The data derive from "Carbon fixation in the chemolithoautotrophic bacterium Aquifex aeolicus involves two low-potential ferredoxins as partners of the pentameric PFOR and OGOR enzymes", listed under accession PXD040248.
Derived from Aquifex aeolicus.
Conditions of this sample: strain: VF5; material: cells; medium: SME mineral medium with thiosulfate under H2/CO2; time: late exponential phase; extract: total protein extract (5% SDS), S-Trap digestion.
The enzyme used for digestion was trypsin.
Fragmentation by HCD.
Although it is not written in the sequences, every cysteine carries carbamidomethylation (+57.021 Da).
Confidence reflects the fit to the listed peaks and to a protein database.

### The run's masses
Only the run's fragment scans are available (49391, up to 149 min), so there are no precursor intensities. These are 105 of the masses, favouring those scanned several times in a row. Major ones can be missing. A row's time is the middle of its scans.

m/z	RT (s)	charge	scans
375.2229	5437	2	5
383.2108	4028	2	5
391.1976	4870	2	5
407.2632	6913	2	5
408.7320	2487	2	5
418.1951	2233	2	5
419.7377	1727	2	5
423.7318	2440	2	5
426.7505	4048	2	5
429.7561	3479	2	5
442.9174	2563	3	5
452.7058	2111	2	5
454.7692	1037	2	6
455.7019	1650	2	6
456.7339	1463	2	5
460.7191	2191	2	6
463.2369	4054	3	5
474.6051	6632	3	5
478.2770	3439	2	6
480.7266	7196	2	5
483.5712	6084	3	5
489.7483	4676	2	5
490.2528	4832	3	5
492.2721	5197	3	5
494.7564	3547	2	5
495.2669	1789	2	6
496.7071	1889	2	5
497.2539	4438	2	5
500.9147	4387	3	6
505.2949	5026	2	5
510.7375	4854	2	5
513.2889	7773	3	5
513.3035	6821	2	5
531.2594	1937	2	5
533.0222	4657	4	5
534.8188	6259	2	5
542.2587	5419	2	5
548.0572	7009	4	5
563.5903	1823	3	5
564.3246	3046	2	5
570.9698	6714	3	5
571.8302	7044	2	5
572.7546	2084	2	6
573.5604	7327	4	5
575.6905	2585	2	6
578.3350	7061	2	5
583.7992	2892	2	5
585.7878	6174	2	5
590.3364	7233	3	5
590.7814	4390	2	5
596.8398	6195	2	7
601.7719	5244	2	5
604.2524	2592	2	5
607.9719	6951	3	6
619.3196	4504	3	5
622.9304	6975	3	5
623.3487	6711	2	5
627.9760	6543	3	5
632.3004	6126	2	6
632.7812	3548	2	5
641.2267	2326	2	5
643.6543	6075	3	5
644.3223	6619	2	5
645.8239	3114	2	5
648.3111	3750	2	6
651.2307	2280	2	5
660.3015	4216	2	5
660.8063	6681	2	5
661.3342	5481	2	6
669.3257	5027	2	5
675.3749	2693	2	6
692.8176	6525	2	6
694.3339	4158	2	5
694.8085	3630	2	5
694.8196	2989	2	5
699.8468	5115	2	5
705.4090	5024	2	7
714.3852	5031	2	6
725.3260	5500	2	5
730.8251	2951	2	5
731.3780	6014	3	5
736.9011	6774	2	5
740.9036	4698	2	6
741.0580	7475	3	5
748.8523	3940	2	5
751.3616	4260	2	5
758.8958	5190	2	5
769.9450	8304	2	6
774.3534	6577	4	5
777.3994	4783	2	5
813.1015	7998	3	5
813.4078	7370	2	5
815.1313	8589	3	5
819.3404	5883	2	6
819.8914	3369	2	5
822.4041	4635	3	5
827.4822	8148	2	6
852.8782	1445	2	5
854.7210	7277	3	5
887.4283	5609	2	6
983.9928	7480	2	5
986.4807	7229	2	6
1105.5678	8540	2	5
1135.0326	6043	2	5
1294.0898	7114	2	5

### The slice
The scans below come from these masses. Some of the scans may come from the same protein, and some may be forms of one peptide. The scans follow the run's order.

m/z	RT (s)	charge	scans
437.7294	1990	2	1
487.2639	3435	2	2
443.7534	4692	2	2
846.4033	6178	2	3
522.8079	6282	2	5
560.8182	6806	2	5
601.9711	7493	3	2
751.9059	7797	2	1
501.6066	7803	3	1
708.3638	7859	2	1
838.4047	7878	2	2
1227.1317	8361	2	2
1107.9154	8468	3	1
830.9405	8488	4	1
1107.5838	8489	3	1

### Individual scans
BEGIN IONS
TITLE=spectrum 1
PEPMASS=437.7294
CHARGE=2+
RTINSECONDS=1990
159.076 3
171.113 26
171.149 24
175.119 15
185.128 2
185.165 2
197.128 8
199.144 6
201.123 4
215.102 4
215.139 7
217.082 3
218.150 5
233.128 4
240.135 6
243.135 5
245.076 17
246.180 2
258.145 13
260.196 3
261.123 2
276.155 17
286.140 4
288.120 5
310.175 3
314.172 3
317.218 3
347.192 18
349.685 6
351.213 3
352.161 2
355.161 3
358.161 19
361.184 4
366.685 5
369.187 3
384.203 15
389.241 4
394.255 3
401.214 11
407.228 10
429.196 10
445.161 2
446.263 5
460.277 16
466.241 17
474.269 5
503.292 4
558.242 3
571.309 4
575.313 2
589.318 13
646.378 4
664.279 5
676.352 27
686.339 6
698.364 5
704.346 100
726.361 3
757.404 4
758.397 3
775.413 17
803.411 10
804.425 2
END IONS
Best candidate: AVDELAEK [99%]
Protein: DNA-directed RNA polymerase subunit alpha (rpoA, O66483)
Ions assigned:
- 171.113: b2
- 258.145: a3
- 276.155: y2
- 286.140: b3
- 314.172: int. ELA
- 347.192: y3
- 358.161: int. DEL
- 429.196: int. DELA
- 460.277: y4
- 571.309: y5-H2O
- 589.318: y5
- 686.339: y6-H2O
- 704.346: y6
- 803.411: y7

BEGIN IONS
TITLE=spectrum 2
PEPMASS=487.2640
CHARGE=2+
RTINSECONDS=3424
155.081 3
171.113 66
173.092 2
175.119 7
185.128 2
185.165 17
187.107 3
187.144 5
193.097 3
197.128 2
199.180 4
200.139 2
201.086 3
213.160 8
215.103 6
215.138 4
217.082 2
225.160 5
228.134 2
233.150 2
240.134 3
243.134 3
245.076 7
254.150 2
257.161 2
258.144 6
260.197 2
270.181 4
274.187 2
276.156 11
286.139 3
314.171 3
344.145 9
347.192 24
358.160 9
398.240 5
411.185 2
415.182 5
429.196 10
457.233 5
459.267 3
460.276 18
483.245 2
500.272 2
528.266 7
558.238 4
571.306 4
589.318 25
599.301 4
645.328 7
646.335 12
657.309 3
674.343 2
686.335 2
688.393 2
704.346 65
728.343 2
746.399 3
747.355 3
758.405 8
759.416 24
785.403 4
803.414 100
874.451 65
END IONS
Relative to scan 1, this peptide measures about 99.07 Da heavier. Recurring here: scan 1's y2, y3, y4, y5, y6 and y7. Moved by the same mass: that scan's b2 to 270.181 (b3 here).
Best candidate: VAVDELAEK [99%]
Protein: DNA-directed RNA polymerase subunit alpha (rpoA, O66483)
Ions assigned:
- 171.113: b2
- 173.092: int. AE-CO
- 185.128: int. LA
- 187.107: int. VD-CO
- 201.086: int. AE
- 215.103: int. VD
- 215.138: int. EL-CO
- 217.082: int. DE-CO
- 243.134: int. EL
- 245.076: int. DE
- 258.144: y2-H2O
- 270.181: b3
- 276.156: y2
- 286.139: int. AVD
- 314.171: int. ELA
- 344.145: int. VDE
- 347.192: y3
- 358.160: int. DEL
- 415.182: int. AVDE
- 429.196: int. DELA
- 457.233: int. VDEL
- 460.276: y4
- 571.306: y5-H2O
- 589.318: y5
- 686.335: y6-H2O
- 704.346: y6
- 785.403: y7-H2O
- 803.414: y7
- 874.451: y8

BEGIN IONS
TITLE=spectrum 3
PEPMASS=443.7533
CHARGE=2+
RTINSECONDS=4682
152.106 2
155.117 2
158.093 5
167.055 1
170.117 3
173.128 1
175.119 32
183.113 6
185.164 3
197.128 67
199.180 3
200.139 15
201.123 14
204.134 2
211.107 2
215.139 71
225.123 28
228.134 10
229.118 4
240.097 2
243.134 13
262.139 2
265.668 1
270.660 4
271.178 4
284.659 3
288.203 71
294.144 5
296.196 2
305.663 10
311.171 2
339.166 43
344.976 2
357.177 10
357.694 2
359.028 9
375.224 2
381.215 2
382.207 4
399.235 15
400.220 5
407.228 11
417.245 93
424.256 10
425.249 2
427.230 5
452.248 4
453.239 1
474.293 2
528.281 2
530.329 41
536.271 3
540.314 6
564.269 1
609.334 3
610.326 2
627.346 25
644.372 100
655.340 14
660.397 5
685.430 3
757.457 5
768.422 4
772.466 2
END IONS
Best candidate: ELNIEIR [99%]
Protein: DNA-directed RNA polymerase subunit alpha (rpoA, O66483)
Ions assigned:
- 158.093: y1-NH3
- 175.119: y1
- 200.139: int. LN-CO
- 215.139: a2
- 225.123: b2-H2O
- 228.134: int. LN
- 243.134: b2
- 265.668: y4^2+
- 271.178: y2-NH3
- 288.203: y2
- 339.166: b3-H2O
- 357.177: b3
- 399.235: y3-H2O
- 400.220: y3-NH3
- 417.245: y3
- 452.248: b4-H2O
- 530.329: y4
- 627.346: y5-NH3
- 644.372: y5
- 757.457: y6

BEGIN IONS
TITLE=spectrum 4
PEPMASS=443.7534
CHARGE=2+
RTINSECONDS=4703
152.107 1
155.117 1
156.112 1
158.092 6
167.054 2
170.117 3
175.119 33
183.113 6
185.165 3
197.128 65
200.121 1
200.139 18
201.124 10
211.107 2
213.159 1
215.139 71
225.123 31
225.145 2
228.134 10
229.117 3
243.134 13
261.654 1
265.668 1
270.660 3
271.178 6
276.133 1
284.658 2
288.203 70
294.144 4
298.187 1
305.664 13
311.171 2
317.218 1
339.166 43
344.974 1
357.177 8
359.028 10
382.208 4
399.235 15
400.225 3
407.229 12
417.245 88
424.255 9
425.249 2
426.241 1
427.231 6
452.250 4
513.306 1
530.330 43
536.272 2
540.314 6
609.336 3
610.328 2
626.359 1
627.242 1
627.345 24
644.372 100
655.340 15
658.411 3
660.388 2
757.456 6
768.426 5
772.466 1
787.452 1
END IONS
The same precursor as scan 3 and at about the same time. Recurring here: scan 3's b3, y1, y2, y3, y4, y4^2+, y5 and y6.
Best candidate: ELNIEIR [99%]
Protein: DNA-directed RNA polymerase subunit alpha (rpoA, O66483)
Ions assigned:
- 158.092: y1-NH3
- 175.119: y1
- 200.139: int. LN-CO
- 215.139: a2
- 225.123: b2-H2O
- 228.134: int. LN
- 243.134: b2
- 265.668: y4^2+
- 271.178: y2-NH3
- 288.203: y2
- 339.166: b3-H2O
- 357.177: b3
- 399.235: y3-H2O
- 417.245: y3
- 452.250: b4-H2O
- 513.306: y4-NH3
- 530.330: y4
- 626.359: y5-H2O
- 627.345: y5-NH3
- 644.372: y5
- 757.456: y6

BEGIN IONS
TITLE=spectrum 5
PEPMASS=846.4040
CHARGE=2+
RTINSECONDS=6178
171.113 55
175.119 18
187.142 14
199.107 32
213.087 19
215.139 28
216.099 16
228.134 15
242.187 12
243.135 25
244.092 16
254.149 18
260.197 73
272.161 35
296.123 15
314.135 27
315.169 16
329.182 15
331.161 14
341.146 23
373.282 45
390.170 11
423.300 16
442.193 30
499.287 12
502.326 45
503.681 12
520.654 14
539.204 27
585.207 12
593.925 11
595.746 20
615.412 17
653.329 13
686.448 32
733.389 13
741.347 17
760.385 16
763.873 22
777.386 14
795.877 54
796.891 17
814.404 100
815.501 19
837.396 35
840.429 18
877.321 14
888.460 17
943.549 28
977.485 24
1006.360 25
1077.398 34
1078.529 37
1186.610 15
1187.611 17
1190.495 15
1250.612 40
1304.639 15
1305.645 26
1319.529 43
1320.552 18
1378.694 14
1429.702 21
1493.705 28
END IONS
Best candidate: TPDQCM(ox)QEAIEILK [99%]
Protein: DNA-directed RNA polymerase subunit alpha (rpoA, O66483)
Ions assigned:
- 171.113: a2
- 199.107: b2
- 213.087: int. PD
- 215.139: int. IE-CO
- 216.099: int. DQ-CO
- 242.187: y2-H2O
- 243.135: int. IE
- 244.092: int. DQ
- 260.197: y2
- 296.123: b3-H2O
- 314.135: b3
- 341.146: int. PDQ
- 373.282: y3
- 442.193: b4
- 502.326: y4
- 585.207: b5-NH3
- 615.412: y5
- 686.448: y6
- 795.877: y13^2+
- 814.404: precursor-CH4SO^2+
- 815.501: y7
- 837.396: precursor-H2O^2+
- 877.321: b7
- 943.549: y8
- 1006.360: b8
- 1077.398: b9
- 1186.610: y10-CH4SO
- 1187.611: y10-CH4SO isotope
- 1190.495: b10
- 1250.612: y10
- 1319.529: b11
- 1378.694: y11
- 1429.702: y12-CH4SO
- 1493.705: y12

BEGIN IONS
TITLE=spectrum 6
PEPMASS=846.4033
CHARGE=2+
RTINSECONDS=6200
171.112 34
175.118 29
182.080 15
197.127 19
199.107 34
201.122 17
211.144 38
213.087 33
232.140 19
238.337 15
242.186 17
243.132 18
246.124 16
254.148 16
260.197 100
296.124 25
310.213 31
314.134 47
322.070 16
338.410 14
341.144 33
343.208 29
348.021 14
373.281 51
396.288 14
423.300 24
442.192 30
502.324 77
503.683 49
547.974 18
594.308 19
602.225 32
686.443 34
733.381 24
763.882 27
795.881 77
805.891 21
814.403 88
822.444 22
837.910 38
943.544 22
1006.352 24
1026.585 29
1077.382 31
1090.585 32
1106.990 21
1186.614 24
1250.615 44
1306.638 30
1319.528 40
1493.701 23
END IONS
Same precursor as scan 5 and at about the same time. Recurring here: scan 5's y2, y3, y4, y6, y8, y10, y12 and y13^2+.
Best candidate: TPDQCM(ox)QEAIEILK [99%]
Protein: DNA-directed RNA polymerase subunit alpha (rpoA, O66483)
Ions assigned:
- 171.112: a2
- 199.107: b2
- 213.087: int. PD
- 242.186: y2-H2O
- 243.132: int. IE
- 260.197: y2
- 296.124: b3-H2O
- 314.134: b3
- 341.144: int. PDQ
- 373.281: y3
- 442.192: b4
- 502.324: y4
- 602.225: b5
- 686.443: y6
- 763.882: y13-CH4SO^2+
- 795.881: y13^2+
- 814.403: precursor-CH4SO^2+
- 943.544: y8
- 1006.352: b8
- 1026.585: y9-CH4SO
- 1090.585: y9
- 1186.614: y10-CH4SO
- 1250.615: y10
- 1319.528: b11
- 1493.701: y12

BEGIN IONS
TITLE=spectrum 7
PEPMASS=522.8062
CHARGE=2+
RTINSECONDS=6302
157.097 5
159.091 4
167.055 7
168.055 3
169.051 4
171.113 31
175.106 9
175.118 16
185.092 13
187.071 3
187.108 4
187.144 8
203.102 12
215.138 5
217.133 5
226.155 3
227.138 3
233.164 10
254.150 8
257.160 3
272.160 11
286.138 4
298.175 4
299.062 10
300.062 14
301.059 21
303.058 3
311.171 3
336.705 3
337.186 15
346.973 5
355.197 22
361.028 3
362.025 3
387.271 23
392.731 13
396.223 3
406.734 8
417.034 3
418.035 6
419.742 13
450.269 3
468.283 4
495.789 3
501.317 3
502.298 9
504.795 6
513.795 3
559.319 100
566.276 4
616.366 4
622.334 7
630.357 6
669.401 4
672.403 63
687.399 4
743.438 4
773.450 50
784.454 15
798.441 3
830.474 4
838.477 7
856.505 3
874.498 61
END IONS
Best candidate: GITTIGDLVR [99%]
Protein: DNA-directed RNA polymerase subunit alpha (rpoA, O66483)
Ions assigned:
- 171.113: b2
- 175.106: int. TT-CO
- 175.118: y1
- 185.092: int. TT-H2O
- 187.144: int. IT-CO
- 203.102: int. TT
- 215.138: int. IT
- 254.150: b3-H2O
- 257.160: y2-NH3
- 272.160: b3
- 286.138: int. IGD
- 336.705: y6^2+
- 355.197: b4-H2O
- 387.271: y3
- 468.283: b5-H2O
- 502.298: y4
- 513.795: precursor-H2O^2+
- 559.319: y5
- 672.403: y6
- 773.450: y7
- 874.498: y8

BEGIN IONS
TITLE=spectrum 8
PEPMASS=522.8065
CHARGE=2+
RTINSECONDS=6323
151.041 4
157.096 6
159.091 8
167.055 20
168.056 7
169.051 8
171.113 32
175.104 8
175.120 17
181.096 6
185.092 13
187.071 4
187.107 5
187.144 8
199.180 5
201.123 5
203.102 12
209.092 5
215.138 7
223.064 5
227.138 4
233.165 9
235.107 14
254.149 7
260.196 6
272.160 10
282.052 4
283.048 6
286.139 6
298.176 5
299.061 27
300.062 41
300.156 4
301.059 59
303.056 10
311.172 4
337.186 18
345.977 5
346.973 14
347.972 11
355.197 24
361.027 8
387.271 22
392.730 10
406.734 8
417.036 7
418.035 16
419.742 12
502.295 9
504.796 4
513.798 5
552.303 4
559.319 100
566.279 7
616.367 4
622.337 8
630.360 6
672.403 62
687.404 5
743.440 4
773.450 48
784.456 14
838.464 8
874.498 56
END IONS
Same precursor as scan 7 and at about the same time. Shared peaks include scan 7's b3, y1, y3, y4, y5, y6, y7 and y8.
Best candidate: GITTIGDLVR [99%]
Protein: DNA-directed RNA polymerase subunit alpha (rpoA, O66483)
Ions assigned:
- 171.113: b2
- 175.120: y1
- 185.092: int. TT-H2O
- 187.144: int. IT-CO
- 203.102: int. TT
- 215.138: int. IT
- 254.149: b3-H2O
- 272.160: b3
- 286.139: int. IGD
- 355.197: b4-H2O
- 387.271: y3
- 502.295: y4
- 513.798: precursor-H2O^2+
- 559.319: y5
- 672.403: y6
- 773.450: y7
- 874.498: y8

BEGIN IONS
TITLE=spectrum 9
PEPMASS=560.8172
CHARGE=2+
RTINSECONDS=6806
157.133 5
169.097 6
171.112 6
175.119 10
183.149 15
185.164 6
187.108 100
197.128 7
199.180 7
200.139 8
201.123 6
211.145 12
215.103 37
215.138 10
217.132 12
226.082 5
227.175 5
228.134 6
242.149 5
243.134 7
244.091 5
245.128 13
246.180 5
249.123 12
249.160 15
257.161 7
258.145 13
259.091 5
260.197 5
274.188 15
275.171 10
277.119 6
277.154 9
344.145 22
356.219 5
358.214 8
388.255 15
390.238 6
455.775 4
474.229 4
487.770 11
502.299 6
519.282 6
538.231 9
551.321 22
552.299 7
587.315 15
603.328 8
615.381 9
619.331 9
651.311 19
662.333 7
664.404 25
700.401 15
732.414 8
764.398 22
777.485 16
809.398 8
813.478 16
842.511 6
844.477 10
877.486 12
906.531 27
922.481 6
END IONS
Best candidate: DVEILYLQK [99%]
Protein: DNA-directed RNA polymerase subunit alpha (rpoA, O66483)
Ions assigned:
- 187.108: a2
- 215.103: b2
- 257.161: y2-H2O
- 258.145: y2-NH3
- 275.171: y2
- 344.145: b3
- 356.219: int. EIL
- 388.255: y3
- 390.238: int. ILY
- 519.282: int. EILY
- 551.321: y4
- 552.299: precursor-NH3^2+
- 664.404: y5
- 777.485: y6
- 906.531: y7

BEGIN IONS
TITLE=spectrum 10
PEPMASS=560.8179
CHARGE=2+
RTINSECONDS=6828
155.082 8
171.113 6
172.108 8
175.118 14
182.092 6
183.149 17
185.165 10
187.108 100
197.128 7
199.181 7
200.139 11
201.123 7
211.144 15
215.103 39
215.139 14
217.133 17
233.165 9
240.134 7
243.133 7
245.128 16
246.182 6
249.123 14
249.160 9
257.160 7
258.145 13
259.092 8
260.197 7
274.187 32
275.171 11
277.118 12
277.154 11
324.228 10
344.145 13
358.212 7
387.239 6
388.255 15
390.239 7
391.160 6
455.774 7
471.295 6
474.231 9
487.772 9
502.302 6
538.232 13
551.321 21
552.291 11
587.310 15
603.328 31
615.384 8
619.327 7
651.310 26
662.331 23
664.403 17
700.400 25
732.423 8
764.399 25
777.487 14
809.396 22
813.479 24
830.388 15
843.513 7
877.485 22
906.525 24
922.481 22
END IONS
The same precursor as scan 9 and at about the same time. The peaks in common include scan 9's b2, b3, y2, y3, y4, y5, y6 and y7.
Best candidate: DVEILYLQK [99%]
Protein: DNA-directed RNA polymerase subunit alpha (rpoA, O66483)
Ions assigned:
- 187.108: a2
- 215.103: b2
- 257.160: y2-H2O
- 258.145: y2-NH3
- 275.171: y2
- 344.145: b3
- 388.255: y3
- 390.239: int. ILY
- 551.321: y4
- 664.403: y5
- 777.487: y6
- 906.525: y7

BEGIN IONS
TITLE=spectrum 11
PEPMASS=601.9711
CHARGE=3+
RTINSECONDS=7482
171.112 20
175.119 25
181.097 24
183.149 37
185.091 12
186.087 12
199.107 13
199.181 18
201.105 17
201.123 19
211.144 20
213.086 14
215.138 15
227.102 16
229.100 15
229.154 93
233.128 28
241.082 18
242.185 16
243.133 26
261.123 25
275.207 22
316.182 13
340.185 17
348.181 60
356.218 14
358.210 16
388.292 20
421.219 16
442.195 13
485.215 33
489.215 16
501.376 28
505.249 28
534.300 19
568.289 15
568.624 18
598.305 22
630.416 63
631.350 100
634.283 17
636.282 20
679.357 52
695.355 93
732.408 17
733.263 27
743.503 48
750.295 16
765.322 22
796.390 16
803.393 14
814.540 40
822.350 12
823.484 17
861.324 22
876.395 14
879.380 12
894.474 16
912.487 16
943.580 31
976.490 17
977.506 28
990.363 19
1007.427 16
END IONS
Best candidate: TPDQCMQEAIEILKK [99%]
Protein: DNA-directed RNA polymerase subunit alpha (rpoA, O66483)
Ions assigned:
- 171.112: a2
- 181.097: b2-H2O
- 199.107: b2
- 275.207: y2
- 356.218: int. IEI
- 388.292: y3
- 442.195: b4
- 501.376: y4
- 568.289: y14^3+
- 568.624: y14^3+ isotope
- 630.416: y5
- 733.263: b6
- 743.503: y6
- 803.393: y13^2+
- 814.540: y7
- 861.324: b7
- 943.580: y8
- 990.363: b8
Likely also present: MPPYFEGGQTPLYM(ox)R/3 at m/z 601.61, with y1 175.119, b2 229.100, y3 485.215, b4 489.215, b5 636.282, y5 695.355, b6 765.322, b7 822.350, b9 1007.427

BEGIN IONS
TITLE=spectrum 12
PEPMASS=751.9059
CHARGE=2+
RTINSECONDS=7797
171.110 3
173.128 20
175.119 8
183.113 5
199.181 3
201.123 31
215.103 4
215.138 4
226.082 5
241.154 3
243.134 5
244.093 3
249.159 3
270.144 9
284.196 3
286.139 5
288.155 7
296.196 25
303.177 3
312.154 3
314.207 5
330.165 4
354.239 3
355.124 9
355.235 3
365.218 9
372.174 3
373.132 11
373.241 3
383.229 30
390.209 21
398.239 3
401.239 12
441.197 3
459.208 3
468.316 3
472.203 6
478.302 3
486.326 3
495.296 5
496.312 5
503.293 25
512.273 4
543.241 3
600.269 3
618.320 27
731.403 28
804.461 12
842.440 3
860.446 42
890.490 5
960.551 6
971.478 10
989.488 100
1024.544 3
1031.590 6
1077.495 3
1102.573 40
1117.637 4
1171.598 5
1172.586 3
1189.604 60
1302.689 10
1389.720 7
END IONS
Best candidate: LSLSIEELDISQR [99%]
Protein: DNA-directed RNA polymerase subunit alpha (rpoA, O66483)
Ions assigned:
- 173.128: a2
- 175.119: y1
- 183.113: b2-H2O
- 201.123: b2
- 215.138: int. IE-CO
- 243.134: int. IE
- 270.144: int. SLS-H2O
- 288.155: int. SLS
- 296.196: b3-H2O
- 303.177: y2
- 312.154: int. SIE-H2O
- 314.207: b3
- 330.165: int. SIE
- 372.174: int. IEE
- 373.241: a4
- 383.229: b4-H2O
- 390.209: y3
- 401.239: b4
- 459.208: int. SIEE
- 496.312: b5-H2O
- 503.293: y4
- 618.320: y5
- 731.403: y6
- 842.440: y7-H2O
- 860.446: y7
- 971.478: y8-H2O
- 989.488: y8
- 1102.573: y9
- 1171.598: y10-H2O
- 1172.586: y10-NH3
- 1189.604: y10
- 1302.689: y11
- 1389.720: y12

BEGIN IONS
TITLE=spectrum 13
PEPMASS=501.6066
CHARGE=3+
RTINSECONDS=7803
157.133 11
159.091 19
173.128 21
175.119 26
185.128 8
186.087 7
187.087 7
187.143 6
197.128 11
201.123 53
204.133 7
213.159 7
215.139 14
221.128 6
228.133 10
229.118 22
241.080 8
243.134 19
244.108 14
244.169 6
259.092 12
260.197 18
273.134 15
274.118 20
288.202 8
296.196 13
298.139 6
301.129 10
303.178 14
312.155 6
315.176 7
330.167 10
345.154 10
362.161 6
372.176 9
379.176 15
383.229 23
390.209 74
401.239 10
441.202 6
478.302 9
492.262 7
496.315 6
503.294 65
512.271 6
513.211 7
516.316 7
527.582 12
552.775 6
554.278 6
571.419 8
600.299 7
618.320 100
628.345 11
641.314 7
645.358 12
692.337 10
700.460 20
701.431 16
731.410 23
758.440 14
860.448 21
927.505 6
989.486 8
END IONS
Same neutral mass as scan 12, at another charge and at about the same time. Recurring here: that scan's y1, y2, y3, y4, y5, y6, y7 and y8.
Best candidate: LSLSIEELDISQR [99%]
Protein: DNA-directed RNA polymerase subunit alpha (rpoA, O66483)
Ions assigned:
- 173.128: a2
- 175.119: y1
- 201.123: b2
- 215.139: int. IE-CO
- 229.118: int. LD
- 241.080: int. EE-H2O
- 243.134: int. IE
- 259.092: int. EE
- 296.196: b3-H2O
- 303.178: y2
- 312.155: int. SIE-H2O
- 330.167: int. SIE
- 372.176: int. IEE
- 383.229: b4-H2O
- 390.209: y3
- 401.239: b4
- 496.315: b5-H2O
- 503.294: y4
- 618.320: y5
- 731.410: y6
- 860.448: y7
- 989.486: y8

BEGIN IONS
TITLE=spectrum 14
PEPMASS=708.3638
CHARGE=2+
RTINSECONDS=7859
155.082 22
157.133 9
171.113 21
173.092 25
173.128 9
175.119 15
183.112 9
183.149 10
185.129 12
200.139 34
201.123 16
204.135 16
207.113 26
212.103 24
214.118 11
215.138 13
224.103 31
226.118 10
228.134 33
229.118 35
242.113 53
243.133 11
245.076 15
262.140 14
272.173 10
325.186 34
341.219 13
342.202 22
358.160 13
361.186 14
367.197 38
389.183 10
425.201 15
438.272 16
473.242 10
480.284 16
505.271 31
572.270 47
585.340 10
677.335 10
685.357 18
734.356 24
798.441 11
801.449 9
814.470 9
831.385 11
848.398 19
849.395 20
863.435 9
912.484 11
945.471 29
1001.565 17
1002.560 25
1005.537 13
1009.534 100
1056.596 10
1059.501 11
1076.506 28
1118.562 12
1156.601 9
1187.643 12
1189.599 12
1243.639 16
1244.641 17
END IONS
Best candidate: ATSFPNLIFYDK [99%]
Protein: Thioredoxin-like fold domain-containing protein (aq_1343, O67360)
Ions assigned:
- 155.082: b2-H2O
- 173.092: b2
- 242.113: b3-H2O
- 262.140: y2
- 325.186: int. PNL
- 341.219: int. NLI
- 389.183: b4-H2O
- 425.201: y3
- 438.272: int. PNLI
- 505.271: y8^2+
- 572.270: y4
- 585.340: int. PNLIF
- 685.357: y5
- 798.441: y6
- 912.484: y7
- 1009.534: y8
- 1156.601: y9
- 1243.639: y10
- 1244.641: y10 isotope

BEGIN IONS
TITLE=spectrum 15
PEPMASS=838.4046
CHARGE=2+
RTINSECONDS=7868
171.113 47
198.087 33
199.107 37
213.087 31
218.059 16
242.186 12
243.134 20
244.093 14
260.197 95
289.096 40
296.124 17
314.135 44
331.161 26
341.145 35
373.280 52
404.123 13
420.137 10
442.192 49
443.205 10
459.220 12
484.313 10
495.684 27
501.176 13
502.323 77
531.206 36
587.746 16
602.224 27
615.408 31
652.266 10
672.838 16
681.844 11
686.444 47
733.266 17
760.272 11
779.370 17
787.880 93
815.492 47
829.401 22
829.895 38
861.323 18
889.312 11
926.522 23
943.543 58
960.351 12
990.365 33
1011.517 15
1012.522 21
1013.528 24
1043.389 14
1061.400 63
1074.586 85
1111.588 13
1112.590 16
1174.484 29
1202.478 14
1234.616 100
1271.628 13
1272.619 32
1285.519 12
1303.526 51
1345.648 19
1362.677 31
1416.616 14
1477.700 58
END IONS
Against scan 6, the neutral mass is about 16.00 Da lighter. Recurring here: that scan's b3, b4, b5, y2, y3, y4, y6 and y8. Moved by the same mass: scan 6's b8 to 990.365, b11 to 1303.526, y9 to 1074.586, y10 to 1234.616, y12 to 1477.700.
Best candidate: TPDQCMQEAIEILK [99%]
Protein: DNA-directed RNA polymerase subunit alpha (rpoA, O66483)
Ions assigned:
- 171.113: a2
- 199.107: b2
- 213.087: int. PD
- 242.186: y2-H2O
- 243.134: int. IE
- 244.093: int. DQ
- 260.197: y2
- 289.096: int. QC
- 296.124: b3-H2O
- 314.135: b3
- 341.145: int. PDQ
- 373.280: y3
- 404.123: int. DQC
- 420.137: int. QCM
- 442.192: b4
- 484.313: y4-H2O
- 501.176: int. PDQC
- 502.323: y4
- 602.224: b5
- 615.408: y5
- 672.838: y11-H2O^2+
- 681.844: y11^2+
- 686.444: y6
- 733.266: b6
- 760.272: int. PDQCMQ
- 779.370: y13-NH3^2+
- 787.880: y13^2+
- 815.492: y7
- 829.401: precursor-H2O^2+
- 829.895: precursor-NH3^2+
- 861.323: b7
- 926.522: y8-NH3
- 943.543: y8
- 990.365: b8
- 1043.389: b9-H2O
- 1061.400: b9
- 1074.586: y9
- 1174.484: b10
- 1234.616: y10
- 1285.519: b11-H2O
- 1303.526: b11
- 1345.648: y11-NH3
- 1362.677: y11
- 1416.616: b12
- 1477.700: y12

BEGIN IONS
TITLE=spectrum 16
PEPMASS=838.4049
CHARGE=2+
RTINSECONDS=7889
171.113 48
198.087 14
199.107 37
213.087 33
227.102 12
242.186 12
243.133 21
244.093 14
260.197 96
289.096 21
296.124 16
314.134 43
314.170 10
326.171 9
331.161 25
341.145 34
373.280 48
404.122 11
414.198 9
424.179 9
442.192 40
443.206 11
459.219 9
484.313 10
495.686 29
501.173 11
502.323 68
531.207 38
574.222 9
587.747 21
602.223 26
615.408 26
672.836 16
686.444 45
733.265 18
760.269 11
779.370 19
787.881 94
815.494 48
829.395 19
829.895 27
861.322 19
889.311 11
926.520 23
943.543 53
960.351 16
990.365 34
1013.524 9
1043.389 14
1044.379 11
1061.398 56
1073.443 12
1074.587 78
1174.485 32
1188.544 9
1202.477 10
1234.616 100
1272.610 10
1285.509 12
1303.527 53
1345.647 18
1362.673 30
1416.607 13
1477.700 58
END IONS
The same precursor as scan 15 and at about the same time. Shared peaks include scan 15's y6, y7, y8, y9, y10, y11, y12 and y13^2+.
Best candidate: TPDQCMQEAIEILK [99%]
Protein: DNA-directed RNA polymerase subunit alpha (rpoA, O66483)
Ions assigned:
- 171.113: a2
- 199.107: b2
- 213.087: int. PD
- 242.186: y2-H2O
- 243.133: int. IE
- 244.093: int. DQ
- 260.197: y2
- 289.096: int. QC
- 296.124: b3-H2O
- 314.134: b3
- 314.170: int. EAI
- 341.145: int. PDQ
- 373.280: y3
- 404.122: int. DQC
- 414.198: a4
- 424.179: b4-H2O
- 442.192: b4
- 484.313: y4-H2O
- 501.173: int. PDQC
- 502.323: y4
- 602.223: b5
- 615.408: y5
- 672.836: y11-H2O^2+
- 686.444: y6
- 733.265: b6
- 760.269: int. PDQCMQ
- 779.370: y13-NH3^2+
- 787.881: y13^2+
- 815.494: y7
- 829.395: precursor-H2O^2+
- 829.895: precursor-NH3^2+
- 861.322: b7
- 926.520: y8-NH3
- 943.543: y8
- 990.365: b8
- 1043.389: b9-H2O
- 1044.379: b9-NH3
- 1061.398: b9
- 1074.587: y9
- 1174.485: b10
- 1234.616: y10
- 1285.509: b11-H2O
- 1303.527: b11
- 1345.647: y11-NH3
- 1362.673: y11
- 1416.607: b12
- 1477.700: y12

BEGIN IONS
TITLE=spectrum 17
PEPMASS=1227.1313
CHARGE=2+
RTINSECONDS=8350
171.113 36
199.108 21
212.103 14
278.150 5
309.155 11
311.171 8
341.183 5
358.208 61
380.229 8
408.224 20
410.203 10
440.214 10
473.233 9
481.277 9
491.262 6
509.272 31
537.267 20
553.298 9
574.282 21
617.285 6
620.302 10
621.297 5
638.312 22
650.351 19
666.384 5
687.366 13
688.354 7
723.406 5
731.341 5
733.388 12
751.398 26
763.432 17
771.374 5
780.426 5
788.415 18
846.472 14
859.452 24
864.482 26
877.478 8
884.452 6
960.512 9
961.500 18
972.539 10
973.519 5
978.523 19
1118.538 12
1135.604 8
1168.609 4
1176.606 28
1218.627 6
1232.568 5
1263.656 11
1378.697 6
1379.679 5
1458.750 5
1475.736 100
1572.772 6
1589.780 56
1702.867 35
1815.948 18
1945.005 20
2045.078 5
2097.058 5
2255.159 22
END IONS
Best candidate: TPPNVEILNPDQYIATITDPNK [99%]
Protein: DNA-directed RNA polymerase subunit alpha (rpoA, O66483)
Ions assigned:
- 171.113: a2
- 199.108: b2
- 212.103: int. PN
- 278.150: b3-H2O
- 309.155: int. PPN
- 311.171: int. PNV
- 341.183: y3-NH3
- 358.208: y3
- 408.224: int. PPNV
- 410.203: b4
- 440.214: int. PNVE
- 473.233: y4
- 481.277: a5
- 491.262: b5-H2O
- 509.272: b5
- 537.267: int. PPNVE
- 553.298: int. PNVEI
- 574.282: y5
- 620.302: b6-H2O
- 638.312: b6
- 650.351: int. PPNVEI
- 666.384: int. PNVEIL
- 687.366: y6
- 723.406: a7
- 733.388: b7-H2O
- 751.398: b7
- 788.415: y7
- 846.472: b8-H2O
- 859.452: y8
- 864.482: b8
- 960.512: b9-H2O
- 961.500: b9-NH3
- 972.539: y9
- 978.523: b9
- 1135.604: y10
- 1176.606: y21^2+
- 1218.627: precursor-NH3^2+
- 1263.656: y11
- 1475.736: y13
- 1589.780: y14
- 1702.867: y15
- 1815.948: y16
- 1945.005: y17
- 2255.159: y20

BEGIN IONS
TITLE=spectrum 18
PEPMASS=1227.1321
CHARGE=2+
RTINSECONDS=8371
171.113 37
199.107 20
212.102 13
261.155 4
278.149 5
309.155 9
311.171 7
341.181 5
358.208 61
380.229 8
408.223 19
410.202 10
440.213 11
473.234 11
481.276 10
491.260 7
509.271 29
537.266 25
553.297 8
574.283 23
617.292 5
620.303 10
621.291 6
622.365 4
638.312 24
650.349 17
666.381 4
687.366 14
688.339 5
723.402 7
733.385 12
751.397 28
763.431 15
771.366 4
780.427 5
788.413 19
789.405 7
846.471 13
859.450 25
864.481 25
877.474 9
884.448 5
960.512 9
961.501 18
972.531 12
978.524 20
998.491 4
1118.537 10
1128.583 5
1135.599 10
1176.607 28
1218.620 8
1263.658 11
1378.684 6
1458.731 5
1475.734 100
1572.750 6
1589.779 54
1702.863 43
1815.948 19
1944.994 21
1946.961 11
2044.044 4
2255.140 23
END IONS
The same precursor as scan 17 and at about the same time. Recurring here: scan 17's y11, y13, y14, y15, y16, y17, y20 and y21^2+.
Best candidate: TPPNVEILNPDQYIATITDPNK [99%]
Protein: DNA-directed RNA polymerase subunit alpha (rpoA, O66483)
Ions assigned:
- 171.113: a2
- 199.107: b2
- 212.102: int. PN
- 261.155: y2
- 278.149: b3-H2O
- 309.155: int. PPN
- 311.171: int. PNV
- 341.181: y3-NH3
- 358.208: y3
- 408.223: int. PPNV
- 410.202: b4
- 440.213: int. PNVE
- 473.234: y4
- 481.276: a5
- 491.260: b5-H2O
- 509.271: b5
- 537.266: int. PPNVE
- 553.297: int. PNVEI
- 574.283: y5
- 617.292: int. PDQYI
- 620.303: b6-H2O
- 621.291: b6-NH3
- 638.312: b6
- 650.349: int. PPNVEI
- 666.381: int. PNVEIL
- 687.366: y6
- 723.402: a7
- 733.385: b7-H2O
- 751.397: b7
- 788.413: y7
- 846.471: b8-H2O
- 859.450: y8
- 864.481: b8
- 960.512: b9-H2O
- 961.501: b9-NH3
- 972.531: y9
- 978.524: b9
- 1135.599: y10
- 1176.607: y21^2+
- 1218.620: precursor-NH3^2+
- 1263.658: y11
- 1378.684: y12
- 1475.734: y13
- 1572.750: y14-NH3
- 1589.779: y14
- 1702.863: y15
- 1815.948: y16
- 1944.994: y17
- 2044.044: y18
- 2255.140: y20

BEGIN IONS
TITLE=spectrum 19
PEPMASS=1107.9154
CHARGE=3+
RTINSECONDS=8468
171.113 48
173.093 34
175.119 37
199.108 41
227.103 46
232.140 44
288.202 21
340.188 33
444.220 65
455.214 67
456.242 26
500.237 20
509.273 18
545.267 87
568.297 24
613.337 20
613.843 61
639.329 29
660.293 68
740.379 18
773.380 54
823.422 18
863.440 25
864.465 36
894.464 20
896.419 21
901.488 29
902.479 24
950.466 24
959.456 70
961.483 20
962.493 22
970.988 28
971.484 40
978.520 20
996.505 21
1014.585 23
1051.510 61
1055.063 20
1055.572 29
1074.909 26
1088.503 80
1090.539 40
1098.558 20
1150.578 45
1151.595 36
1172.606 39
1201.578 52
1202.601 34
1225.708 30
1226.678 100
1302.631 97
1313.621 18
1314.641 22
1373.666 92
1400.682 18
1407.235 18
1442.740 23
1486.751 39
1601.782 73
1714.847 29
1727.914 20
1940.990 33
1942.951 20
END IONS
Compared with scan 18, the neutral mass is about 868.47 Da heavier. Recurring here: scan 18's b2, b5 and b9. Shifted by that mass: scan 18's y3 to 1226.678 (y10 here), y5 to 1442.740 (y12 here), y8 to 1727.914 (y15 here).
Best candidate: TPPNVEILNPDQYIATITDPN(deam)KELNIEIR [75%]; else TPPNVEILNPDQYIATITDPNKELN(deam)IEIR [10%]
Localization is not certain.
Protein: DNA-directed RNA polymerase subunit alpha (rpoA, O66483)
Ions assigned (first sequence):
- 171.113: a2
- 175.119: y1
- 199.108: b2
- 288.202: y2
- 456.242: int. NVEI
- 509.273: b5
- 613.843: y10^2+
- 978.520: b9
- 1014.585: y8
- 1172.606: y20^2+
- 1226.678: y10
- 1407.235: y24^2+
- 1442.740: y12
- 1727.914: y15

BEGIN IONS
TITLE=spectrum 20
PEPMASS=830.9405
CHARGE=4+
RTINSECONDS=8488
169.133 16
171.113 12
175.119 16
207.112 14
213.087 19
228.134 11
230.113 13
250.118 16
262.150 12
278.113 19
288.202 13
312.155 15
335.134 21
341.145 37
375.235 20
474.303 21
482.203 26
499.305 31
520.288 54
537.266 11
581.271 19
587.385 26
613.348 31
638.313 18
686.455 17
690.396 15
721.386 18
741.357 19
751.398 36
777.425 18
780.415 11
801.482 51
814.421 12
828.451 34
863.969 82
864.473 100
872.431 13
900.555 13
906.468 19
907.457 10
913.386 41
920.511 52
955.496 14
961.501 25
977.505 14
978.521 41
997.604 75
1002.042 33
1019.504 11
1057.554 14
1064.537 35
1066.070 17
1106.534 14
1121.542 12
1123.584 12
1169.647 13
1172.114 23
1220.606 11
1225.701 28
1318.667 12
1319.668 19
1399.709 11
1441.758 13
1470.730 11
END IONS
Against scan 18, the neutral mass is about 867.48 Da heavier. Recurring here: that scan's b6, b7, b8 and b9. Shifted by that mass: that scan's y5 to 1441.758 (y12 here).
Best candidate: TPPNVEILNPDQYIATITDPNKELNIEIR [98%]
Protein: DNA-directed RNA polymerase subunit alpha (rpoA, O66483)
Ions assigned:
- 171.113: a2
- 175.119: y1
- 213.087: int. PD
- 228.134: int. LN
- 288.202: y2
- 341.145: int. PDQ
- 537.266: int. PPNVE
- 613.348: y10^2+
- 638.313: b6
- 721.386: y12^2+
- 751.398: b7
- 828.451: y14^2+
- 863.969: y15^2+
- 864.473: b8
- 920.511: y16^2+
- 961.501: b9-NH3
- 978.521: b9
- 1002.042: y17^2+
- 1066.070: y18^2+
- 1123.584: y19^2+
- 1172.114: y20^2+
- 1318.667: b12
- 1319.668: b12 isotope
- 1441.758: y12

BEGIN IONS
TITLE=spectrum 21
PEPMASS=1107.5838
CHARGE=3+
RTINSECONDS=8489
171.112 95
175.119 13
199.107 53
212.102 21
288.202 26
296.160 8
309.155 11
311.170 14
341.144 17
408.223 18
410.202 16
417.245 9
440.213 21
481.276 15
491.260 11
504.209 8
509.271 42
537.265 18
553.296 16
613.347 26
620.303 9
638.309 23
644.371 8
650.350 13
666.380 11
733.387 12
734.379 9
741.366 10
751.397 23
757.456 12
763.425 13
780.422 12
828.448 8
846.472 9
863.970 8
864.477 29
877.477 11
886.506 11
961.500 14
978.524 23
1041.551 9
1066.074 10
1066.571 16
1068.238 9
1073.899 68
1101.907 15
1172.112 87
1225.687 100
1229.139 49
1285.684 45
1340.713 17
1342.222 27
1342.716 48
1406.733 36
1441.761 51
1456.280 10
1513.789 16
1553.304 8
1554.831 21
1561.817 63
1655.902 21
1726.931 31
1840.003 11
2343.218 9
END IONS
Same neutral mass as scan 20, at another charge and at about the same time. Recurring here: that scan's y1, y2, y10^2+, y12, y14^2+, y15^2+, y18^2+ and y20^2+.
Best candidate: TPPNVEILNPDQYIATITDPNKELNIEIR [99%]
Protein: DNA-directed RNA polymerase subunit alpha (rpoA, O66483)
Ions assigned:
- 171.112: a2
- 175.119: y1
- 199.107: b2
- 212.102: int. PN
- 288.202: y2
- 296.160: b3
- 309.155: int. PPN
- 311.170: int. PNV
- 341.144: int. PDQ
- 408.223: int. PPNV
- 410.202: b4
- 417.245: y3
- 440.213: int. PNVE
- 481.276: a5
- 491.260: b5-H2O
- 504.209: int. PDQY
- 509.271: b5
- 537.265: int. PPNVE
- 553.296: int. PNVEI
- 613.347: y10^2+
- 620.303: b6-H2O
- 638.309: b6
- 644.371: y5
- 650.350: int. PPNVEI
- 666.380: int. PNVEIL
- 733.387: b7-H2O
- 751.397: b7
- 757.456: y6
- 828.448: y14^2+
- 846.472: b8-H2O
- 863.970: y15^2+
- 864.477: b8
- 886.506: y7
- 961.500: b9-NH3
- 978.524: b9
- 1041.551: y27^3+
- 1066.074: y18^2+
- 1066.571: y18^2+ isotope
- 1073.899: y28^3+
- 1101.907: precursor-NH3^3+
- 1172.112: y20^2+
- 1225.687: y10
- 1229.139: y21^2+
- 1285.684: y22^2+
- 1340.713: y11
- 1342.222: y23^2+
- 1342.716: y23^2+ isotope
- 1406.733: y24^2+
- 1441.761: y12
- 1456.280: y25^2+
- 1553.304: y27-NH3^2+
- 1554.831: y13
- 1561.817: y27^2+
- 1655.902: y14
- 1726.931: y15
- 1840.003: y16
- 2343.218: y20

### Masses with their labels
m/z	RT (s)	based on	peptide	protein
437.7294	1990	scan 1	AVDELAEK	rpoA
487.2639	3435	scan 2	VAVDELAEK	rpoA
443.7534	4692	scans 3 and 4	ELNIEIR	rpoA
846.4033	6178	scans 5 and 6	TPDQCM(ox)QEAIEILK	rpoA
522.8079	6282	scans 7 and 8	GITTIGDLVR	rpoA
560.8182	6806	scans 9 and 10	DVEILYLQK	rpoA
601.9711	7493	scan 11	TPDQCMQEAIEILKK	rpoA
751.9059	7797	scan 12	LSLSIEELDISQR	rpoA
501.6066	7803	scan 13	LSLSIEELDISQR	rpoA
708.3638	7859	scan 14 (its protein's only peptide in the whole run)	ATSFPNLIFYDK	Thioredoxin-like fold domain-containing protein (O67360) (rests on one peptide)
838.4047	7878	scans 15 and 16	TPDQCMQEAIEILK	rpoA
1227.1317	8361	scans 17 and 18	TPPNVEILNPDQYIATITDPNK	rpoA
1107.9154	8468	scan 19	TPPNVEILNPDQYIATITDPN(deam)KELNIEIR (site uncertain)	rpoA
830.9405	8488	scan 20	TPPNVEILNPDQYIATITDPNKELNIEIR	rpoA
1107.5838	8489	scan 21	TPPNVEILNPDQYIATITDPNKELNIEIR	rpoA

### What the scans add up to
- Scans 1, 2, 3, 4, 5, 6, 7, 8, 9, 10, 11, 12, 13, 15, 16, 17, 18, 19, 20 and 21: 10 peptides of DNA-directed RNA polymerase subunit alpha (rpoA, O66483). These scans cover residues 94-102, 115-143, 206-220, 239-260 and 269-278 of its 317 residues.